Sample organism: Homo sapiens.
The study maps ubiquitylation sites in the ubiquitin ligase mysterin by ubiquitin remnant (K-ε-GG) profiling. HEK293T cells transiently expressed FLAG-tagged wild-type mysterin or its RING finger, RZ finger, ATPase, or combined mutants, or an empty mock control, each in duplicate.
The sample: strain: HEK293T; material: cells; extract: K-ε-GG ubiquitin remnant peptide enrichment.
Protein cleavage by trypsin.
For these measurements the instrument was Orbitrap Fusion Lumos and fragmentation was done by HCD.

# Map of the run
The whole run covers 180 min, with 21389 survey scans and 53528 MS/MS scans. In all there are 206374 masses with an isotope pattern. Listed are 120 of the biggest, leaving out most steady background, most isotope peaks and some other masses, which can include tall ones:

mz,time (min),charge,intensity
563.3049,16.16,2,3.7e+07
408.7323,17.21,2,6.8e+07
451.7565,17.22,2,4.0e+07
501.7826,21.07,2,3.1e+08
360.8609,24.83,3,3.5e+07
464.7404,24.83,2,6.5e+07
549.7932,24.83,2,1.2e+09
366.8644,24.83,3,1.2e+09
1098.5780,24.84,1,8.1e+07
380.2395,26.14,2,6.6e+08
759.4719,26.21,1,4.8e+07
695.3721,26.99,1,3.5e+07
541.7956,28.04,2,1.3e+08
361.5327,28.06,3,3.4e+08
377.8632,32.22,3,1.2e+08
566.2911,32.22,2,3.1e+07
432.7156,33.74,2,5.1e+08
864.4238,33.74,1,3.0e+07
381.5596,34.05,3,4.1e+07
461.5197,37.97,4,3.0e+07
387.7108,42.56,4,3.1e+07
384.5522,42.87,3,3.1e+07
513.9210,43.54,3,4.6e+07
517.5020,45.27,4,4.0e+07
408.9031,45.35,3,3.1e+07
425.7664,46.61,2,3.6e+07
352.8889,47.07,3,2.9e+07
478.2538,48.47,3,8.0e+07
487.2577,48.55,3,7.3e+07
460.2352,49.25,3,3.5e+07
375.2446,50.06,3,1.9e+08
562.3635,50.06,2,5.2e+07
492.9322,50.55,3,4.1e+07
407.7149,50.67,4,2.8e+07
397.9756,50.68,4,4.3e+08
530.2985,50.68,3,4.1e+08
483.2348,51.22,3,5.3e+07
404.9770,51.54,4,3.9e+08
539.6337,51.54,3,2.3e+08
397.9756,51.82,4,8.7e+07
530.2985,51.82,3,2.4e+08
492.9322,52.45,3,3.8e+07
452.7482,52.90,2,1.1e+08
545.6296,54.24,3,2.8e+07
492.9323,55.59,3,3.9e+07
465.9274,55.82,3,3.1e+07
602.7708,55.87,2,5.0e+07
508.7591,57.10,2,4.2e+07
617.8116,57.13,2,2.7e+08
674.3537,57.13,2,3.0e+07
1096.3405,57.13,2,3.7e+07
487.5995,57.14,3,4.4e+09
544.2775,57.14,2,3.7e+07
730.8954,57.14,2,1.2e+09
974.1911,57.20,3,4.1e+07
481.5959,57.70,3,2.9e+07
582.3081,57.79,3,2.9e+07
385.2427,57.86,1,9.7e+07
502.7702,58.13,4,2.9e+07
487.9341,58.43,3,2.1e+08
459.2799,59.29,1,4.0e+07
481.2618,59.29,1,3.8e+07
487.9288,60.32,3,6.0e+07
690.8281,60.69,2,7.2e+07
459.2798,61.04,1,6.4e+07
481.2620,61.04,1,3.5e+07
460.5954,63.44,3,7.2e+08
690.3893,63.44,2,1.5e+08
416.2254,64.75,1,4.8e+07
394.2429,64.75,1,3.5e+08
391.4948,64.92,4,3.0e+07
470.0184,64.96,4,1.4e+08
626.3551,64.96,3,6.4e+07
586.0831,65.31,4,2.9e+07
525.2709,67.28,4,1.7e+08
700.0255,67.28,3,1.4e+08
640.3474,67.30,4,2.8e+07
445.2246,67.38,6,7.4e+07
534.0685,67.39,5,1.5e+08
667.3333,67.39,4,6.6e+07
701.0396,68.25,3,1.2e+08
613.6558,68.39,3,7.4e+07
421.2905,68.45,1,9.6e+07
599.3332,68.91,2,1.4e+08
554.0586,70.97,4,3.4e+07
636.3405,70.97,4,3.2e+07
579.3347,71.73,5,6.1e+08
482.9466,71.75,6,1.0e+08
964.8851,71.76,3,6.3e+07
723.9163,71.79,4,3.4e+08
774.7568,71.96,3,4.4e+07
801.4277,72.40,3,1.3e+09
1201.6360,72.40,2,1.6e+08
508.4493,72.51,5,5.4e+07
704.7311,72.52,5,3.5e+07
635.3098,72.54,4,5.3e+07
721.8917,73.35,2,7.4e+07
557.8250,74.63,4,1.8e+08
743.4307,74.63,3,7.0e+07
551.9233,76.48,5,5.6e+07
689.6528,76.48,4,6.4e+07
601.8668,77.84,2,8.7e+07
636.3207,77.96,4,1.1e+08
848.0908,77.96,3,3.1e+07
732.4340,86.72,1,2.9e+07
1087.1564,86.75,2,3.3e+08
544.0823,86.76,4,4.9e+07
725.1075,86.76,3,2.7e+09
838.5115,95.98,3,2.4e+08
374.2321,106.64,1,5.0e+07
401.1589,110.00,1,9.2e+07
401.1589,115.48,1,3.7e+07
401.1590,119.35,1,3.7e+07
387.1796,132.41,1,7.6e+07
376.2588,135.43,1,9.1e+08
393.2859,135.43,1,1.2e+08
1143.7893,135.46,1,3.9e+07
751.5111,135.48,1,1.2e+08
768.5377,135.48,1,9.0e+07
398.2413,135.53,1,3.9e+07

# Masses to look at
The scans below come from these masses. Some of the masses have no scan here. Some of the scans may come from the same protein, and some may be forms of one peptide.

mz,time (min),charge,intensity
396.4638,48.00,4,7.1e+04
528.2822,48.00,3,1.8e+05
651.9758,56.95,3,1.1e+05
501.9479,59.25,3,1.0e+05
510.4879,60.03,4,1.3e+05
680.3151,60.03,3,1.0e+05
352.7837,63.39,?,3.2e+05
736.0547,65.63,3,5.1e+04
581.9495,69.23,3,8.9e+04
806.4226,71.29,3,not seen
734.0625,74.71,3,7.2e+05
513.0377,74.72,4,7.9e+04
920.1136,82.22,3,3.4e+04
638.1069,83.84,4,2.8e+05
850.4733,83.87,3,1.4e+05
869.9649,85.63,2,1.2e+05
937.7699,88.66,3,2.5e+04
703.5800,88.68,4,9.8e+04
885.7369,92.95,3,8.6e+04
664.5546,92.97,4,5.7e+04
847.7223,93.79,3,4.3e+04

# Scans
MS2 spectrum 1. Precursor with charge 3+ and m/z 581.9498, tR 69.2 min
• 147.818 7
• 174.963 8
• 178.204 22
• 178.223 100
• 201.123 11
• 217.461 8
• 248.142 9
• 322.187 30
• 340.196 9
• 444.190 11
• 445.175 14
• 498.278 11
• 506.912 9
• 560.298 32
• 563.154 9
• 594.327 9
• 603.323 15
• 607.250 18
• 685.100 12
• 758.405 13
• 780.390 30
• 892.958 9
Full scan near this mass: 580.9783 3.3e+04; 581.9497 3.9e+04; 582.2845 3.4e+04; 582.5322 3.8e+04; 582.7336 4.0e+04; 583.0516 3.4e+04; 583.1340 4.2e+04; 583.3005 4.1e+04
Putative IDs:
#1 QFDAYPK[GG]TLEDFR, highly likely, 90%
Identified fragments: {"560.298": "y8++", "322.187": "y2", "780.390": "y6", "607.250": "b5-H2O", "445.175": "b4-NH3", "444.190": "b4-H2O", "248.142": "a2"}

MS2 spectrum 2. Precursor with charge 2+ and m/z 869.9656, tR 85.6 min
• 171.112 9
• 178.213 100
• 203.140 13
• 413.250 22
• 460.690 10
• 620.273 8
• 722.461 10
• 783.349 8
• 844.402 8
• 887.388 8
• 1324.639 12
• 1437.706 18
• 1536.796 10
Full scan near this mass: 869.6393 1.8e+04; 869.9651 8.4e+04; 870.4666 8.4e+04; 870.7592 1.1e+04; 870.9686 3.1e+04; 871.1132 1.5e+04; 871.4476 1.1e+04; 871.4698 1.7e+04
Putative IDs:
#1 GK[GG]LPIVNEDDELVAI, highly likely, 90%
Identified fragments: {"413.250": "b3", "1437.706": "b12", "203.140": "y2", "1324.639": "b11", "722.461": "b6", "1536.796": "b13"}

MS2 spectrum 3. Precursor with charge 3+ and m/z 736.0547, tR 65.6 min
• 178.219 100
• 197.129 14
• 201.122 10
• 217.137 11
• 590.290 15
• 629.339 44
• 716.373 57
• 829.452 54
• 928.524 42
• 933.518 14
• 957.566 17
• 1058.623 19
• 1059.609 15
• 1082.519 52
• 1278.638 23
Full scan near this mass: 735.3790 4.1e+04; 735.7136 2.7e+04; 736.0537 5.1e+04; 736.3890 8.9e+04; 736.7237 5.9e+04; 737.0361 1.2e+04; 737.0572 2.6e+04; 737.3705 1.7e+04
Putative IDs:
#1 KYEQGFITDPVVLSPK[GG]DR, highly likely, 90%
Identified fragments: {"716.373": "y5", "829.452": "y6", "1082.519": "b9", "629.339": "y4", "928.524": "y7", "1278.638": "b11", "590.290": "b10++", "197.129": "int PV"}

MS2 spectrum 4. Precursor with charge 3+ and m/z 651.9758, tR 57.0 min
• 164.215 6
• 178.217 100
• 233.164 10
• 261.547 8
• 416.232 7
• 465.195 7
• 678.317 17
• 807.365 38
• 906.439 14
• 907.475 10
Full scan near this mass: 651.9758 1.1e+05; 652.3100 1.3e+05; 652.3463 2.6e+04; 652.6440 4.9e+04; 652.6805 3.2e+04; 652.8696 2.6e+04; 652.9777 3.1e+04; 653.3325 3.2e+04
Putative IDs:
#1 IFQK[GG]DGNMVEENPYR, about even, 60%
Identified fragments: {"807.365": "y6", "678.317": "y5", "906.439": "y7", "233.164": "a2"}

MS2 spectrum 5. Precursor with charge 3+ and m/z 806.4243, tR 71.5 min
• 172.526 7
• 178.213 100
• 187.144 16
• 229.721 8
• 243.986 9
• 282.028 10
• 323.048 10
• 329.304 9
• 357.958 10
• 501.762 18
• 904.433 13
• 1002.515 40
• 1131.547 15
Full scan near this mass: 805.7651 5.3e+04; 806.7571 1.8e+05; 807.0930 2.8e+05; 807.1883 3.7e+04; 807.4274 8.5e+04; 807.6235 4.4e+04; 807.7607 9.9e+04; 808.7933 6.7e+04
Putative IDs: no reliable match

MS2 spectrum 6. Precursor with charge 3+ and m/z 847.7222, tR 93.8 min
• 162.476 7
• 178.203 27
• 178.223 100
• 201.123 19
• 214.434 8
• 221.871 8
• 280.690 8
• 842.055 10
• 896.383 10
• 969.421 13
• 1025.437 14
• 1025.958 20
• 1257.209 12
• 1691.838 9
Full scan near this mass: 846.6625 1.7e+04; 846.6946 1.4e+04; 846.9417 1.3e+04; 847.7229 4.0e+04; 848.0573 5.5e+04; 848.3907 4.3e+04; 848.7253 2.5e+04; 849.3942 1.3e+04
Putative IDs:
#1 DIDFLKEEEHDC[Carbamidomethyl]FLEEIMTK, about even, 60%
Identified fragments: {"1025.958": "y16++", "201.123": "a2", "1025.437": "b16++", "969.421": "y15++", "896.383": "b14++", "842.055": "prec-NH3+++"}

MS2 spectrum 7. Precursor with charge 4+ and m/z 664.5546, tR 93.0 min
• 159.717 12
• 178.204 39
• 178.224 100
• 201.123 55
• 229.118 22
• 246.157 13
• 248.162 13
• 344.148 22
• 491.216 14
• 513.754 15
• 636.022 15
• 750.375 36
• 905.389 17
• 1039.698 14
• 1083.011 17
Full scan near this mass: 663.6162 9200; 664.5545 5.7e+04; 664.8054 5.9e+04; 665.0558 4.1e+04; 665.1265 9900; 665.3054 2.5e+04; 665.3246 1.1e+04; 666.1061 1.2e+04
Putative IDs:
#1 DIDFLK[GG]EEEHDC[Carbamidomethyl]FLEEIMTK, highly likely, 90%
Identified fragments: {"201.123": "a2", "750.375": "y6", "344.148": "b3", "229.118": "b2", "1083.011": "y16++", "905.389": "y14++", "491.216": "b4", "248.162": "y2"}

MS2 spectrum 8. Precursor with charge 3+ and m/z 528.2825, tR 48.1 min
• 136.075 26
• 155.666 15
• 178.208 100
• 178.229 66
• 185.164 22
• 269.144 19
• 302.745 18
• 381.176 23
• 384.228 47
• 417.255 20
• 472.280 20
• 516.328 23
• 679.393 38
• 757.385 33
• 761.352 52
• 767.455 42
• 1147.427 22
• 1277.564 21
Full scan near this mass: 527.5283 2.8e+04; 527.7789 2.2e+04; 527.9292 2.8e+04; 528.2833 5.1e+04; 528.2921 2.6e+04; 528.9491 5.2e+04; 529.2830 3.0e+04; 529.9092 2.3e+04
Putative IDs:
#1 REPTVSSFYVK[GG]R, highly likely, 90%
Identified fragments: {"679.393": "y4", "757.385": "b7", "136.075": "Y immonium", "516.328": "y3", "417.255": "y2"}

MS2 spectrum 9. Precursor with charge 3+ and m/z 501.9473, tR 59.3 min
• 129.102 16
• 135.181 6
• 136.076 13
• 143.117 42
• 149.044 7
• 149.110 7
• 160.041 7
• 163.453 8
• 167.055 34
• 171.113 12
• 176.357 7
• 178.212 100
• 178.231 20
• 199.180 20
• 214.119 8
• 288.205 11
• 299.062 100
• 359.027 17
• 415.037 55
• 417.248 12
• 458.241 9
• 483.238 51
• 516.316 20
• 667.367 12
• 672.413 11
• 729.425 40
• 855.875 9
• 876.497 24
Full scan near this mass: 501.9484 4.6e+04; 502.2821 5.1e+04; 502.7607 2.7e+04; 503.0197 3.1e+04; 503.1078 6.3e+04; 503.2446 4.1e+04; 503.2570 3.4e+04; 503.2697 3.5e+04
Putative IDs:
#1 AVSQK[GG]FGGVVELR, almost certain, 99%
Identified fragments: {"143.117": "a2", "729.425": "y7", "876.497": "y8", "516.316": "y4", "171.113": "b2", "417.248": "y3", "667.367": "y11++", "288.205": "y2", "672.413": "y6", "458.241": "int SQK[GG]", "214.119": "int GGV"}

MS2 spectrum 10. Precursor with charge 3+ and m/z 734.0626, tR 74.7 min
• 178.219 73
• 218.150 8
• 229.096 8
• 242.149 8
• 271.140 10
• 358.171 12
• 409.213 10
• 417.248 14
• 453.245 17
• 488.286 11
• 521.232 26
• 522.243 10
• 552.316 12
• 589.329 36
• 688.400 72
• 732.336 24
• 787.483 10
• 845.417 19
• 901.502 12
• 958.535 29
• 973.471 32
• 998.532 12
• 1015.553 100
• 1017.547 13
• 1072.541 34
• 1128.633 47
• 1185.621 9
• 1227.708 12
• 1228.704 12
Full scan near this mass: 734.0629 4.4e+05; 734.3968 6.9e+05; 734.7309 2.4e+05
Putative IDs:
#1 DK[GG]YPNLQVIGGNVVTAAQAK, almost certain, 99%
Identified fragments: {"1015.553": "y11", "688.400": "y7", "1128.633": "y12", "589.329": "y6", "1072.541": "b8", "973.471": "b7", "958.535": "y10", "521.232": "b3", "732.336": "b5", "845.417": "b6", "453.245": "int PNLQ", "417.248": "y4", "1228.704": "y13 isotope", "552.316": "int PNLQV", "1227.708": "y13", "358.171": "b2", "998.532": "y11-NH3", "901.502": "y9", "488.286": "y5", "271.140": "int GNV", "1185.621": "b9", "218.150": "y2", "242.149": "int LQ"}

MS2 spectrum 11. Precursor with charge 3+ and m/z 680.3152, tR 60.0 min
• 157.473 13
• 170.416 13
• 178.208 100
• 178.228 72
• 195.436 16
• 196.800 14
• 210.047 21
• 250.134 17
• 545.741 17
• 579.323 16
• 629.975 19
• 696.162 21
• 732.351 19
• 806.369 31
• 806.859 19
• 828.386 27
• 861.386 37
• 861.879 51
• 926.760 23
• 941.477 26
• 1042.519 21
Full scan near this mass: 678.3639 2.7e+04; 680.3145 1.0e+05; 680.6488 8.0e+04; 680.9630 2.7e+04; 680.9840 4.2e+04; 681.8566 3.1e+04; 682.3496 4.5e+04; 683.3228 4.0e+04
Putative IDs:
#1 GK[GG]QMEDGHTLFDYEVR, highly likely, 90%
Identified fragments: {"861.879": "y14-NH3++", "861.386": "y14-H2O++", "806.369": "y13++", "828.386": "y6", "941.477": "y7", "1042.519": "y8"}

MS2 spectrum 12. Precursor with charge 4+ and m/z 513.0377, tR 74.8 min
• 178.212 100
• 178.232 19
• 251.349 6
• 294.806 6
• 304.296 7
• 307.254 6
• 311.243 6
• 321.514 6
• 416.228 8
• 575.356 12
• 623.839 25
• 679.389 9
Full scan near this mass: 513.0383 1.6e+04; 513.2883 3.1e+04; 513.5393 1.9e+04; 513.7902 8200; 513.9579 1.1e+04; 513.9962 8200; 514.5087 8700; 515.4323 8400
Putative IDs:
#1 KLYGLLDPSVFHVK[GG]YR, about even, 60%
Identified fragments: {"623.839": "y9++", "575.356": "b5", "679.389": "y4", "416.228": "y9+++"}

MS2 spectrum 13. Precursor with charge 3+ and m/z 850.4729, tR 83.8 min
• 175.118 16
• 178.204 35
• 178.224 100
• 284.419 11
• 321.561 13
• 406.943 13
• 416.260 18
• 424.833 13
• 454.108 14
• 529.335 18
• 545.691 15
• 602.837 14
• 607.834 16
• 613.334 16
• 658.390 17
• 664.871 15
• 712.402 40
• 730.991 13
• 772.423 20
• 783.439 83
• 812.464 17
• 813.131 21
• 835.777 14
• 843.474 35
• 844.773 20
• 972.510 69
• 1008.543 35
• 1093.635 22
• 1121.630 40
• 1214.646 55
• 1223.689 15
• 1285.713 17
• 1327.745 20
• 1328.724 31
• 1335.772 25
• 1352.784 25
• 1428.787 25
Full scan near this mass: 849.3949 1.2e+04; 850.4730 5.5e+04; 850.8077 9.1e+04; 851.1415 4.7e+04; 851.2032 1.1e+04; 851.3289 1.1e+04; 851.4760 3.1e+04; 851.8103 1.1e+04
Putative IDs:
#1 REDLVVAPAGITLK[GG]EANEILQR, almost certain, 99%
Identified fragments: {"783.439": "b7", "972.510": "y8", "1214.646": "y9", "712.402": "b6", "1121.630": "b11", "843.474": "y7", "1008.543": "b10", "1428.787": "y11", "1335.772": "b13", "1093.635": "a11", "1327.745": "y10", "772.423": "y6", "416.260": "y3", "658.390": "y5", "175.118": "y1", "613.334": "b5", "607.834": "y9++", "602.837": "b12-H2O++"}

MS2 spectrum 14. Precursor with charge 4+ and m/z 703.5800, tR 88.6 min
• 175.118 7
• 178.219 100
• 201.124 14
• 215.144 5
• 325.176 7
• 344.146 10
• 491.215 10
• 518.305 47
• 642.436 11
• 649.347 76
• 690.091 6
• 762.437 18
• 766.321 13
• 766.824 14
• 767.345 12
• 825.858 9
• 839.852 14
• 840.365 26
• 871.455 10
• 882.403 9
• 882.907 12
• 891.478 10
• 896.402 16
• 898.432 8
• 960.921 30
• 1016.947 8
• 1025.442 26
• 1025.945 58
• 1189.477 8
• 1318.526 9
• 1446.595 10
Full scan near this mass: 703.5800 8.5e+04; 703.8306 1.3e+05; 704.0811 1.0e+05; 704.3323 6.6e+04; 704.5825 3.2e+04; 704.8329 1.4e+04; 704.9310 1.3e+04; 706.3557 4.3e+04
Putative IDs:
#1 DIDFLKEEEHDC[Carbamidomethyl]FLEEIMTK[GG]R, almost certain, 99%
Identified fragments: {"649.347": "y4", "1025.945": "b16++ isotope", "518.305": "y3", "960.921": "b15++", "1025.442": "b16++", "762.437": "y5", "896.402": "b14++", "839.852": "b13++", "201.124": "a2", "766.824": "b12++ isotope", "766.321": "b12++", "491.215": "b4", "891.478": "y6", "344.146": "b3", "175.118": "y1", "325.176": "y4++"}

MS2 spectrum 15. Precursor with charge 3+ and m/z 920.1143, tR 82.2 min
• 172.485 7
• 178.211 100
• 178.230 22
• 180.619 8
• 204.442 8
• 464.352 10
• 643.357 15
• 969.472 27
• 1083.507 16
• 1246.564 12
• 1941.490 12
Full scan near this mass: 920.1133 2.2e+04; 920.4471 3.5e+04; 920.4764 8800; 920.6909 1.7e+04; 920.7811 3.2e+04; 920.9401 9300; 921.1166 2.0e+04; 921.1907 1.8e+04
Putative IDs:
#1 WQDLEVGQVVMLNYNPDNPK[GG]ER, about even, 60%
Identified fragments: {"969.472": "y7", "1083.507": "y8", "643.357": "y4", "1246.564": "y9"}

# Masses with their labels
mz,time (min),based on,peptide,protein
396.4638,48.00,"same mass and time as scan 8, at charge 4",REPTVSSFYVK[GG]R,NOC4L
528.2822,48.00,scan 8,REPTVSSFYVK[GG]R,NOC4L
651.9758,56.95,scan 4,IFQK[GG]DGNMVEENPYR (uncertain),"TRMT1L, if the peptide is right"
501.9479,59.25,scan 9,AVSQK[GG]FGGVVELR,RPIA
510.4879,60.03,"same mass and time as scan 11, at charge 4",GK[GG]QMEDGHTLFDYEVR,UHRF1
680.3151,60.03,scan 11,GK[GG]QMEDGHTLFDYEVR,UHRF1
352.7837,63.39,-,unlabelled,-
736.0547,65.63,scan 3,KYEQGFITDPVVLSPK[GG]DR,IMPDH2
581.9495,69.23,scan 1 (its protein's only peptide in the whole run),QFDAYPK[GG]TLEDFR,ERGIC3 (rests on one peptide)
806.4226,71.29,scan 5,unlabelled,-
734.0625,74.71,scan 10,DK[GG]YPNLQVIGGNVVTAAQAK,IMPDH2
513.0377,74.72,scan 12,KLYGLLDPSVFHVK[GG]YR (uncertain),"NOC4L, if the peptide is right"
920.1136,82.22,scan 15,WQDLEVGQVVMLNYNPDNPK[GG]ER (uncertain),"UHRF1, if the peptide is right"
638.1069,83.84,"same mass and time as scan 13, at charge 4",REDLVVAPAGITLK[GG]EANEILQR,IMPDH2
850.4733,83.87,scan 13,REDLVVAPAGITLK[GG]EANEILQR,IMPDH2
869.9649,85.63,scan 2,GK[GG]LPIVNEDDELVAI,IMPDH2
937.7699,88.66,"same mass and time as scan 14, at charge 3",DIDFLKEEEHDC[Carbamidomethyl]FLEEIMTK[GG]R,IMPDH2
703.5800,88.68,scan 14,DIDFLKEEEHDC[Carbamidomethyl]FLEEIMTK[GG]R,IMPDH2
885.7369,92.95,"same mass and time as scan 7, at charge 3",DIDFLK[GG]EEEHDC[Carbamidomethyl]FLEEIMTK,IMPDH2
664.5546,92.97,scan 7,DIDFLK[GG]EEEHDC[Carbamidomethyl]FLEEIMTK,IMPDH2
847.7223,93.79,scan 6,DIDFLKEEEHDC[Carbamidomethyl]FLEEIMTK (uncertain),"IMPDH2, if the peptide is right"

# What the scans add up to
- Scans 2, 3, 7, 10, 13 and 14: 6 peptides of Inosine-5'-monophosphate dehydrogenase 2 (IMPDH2, P12268). These scans cover residues 109-126, 162-203, 207-221 and 292-311 of its 514 residues. Scan 6 may belong here too.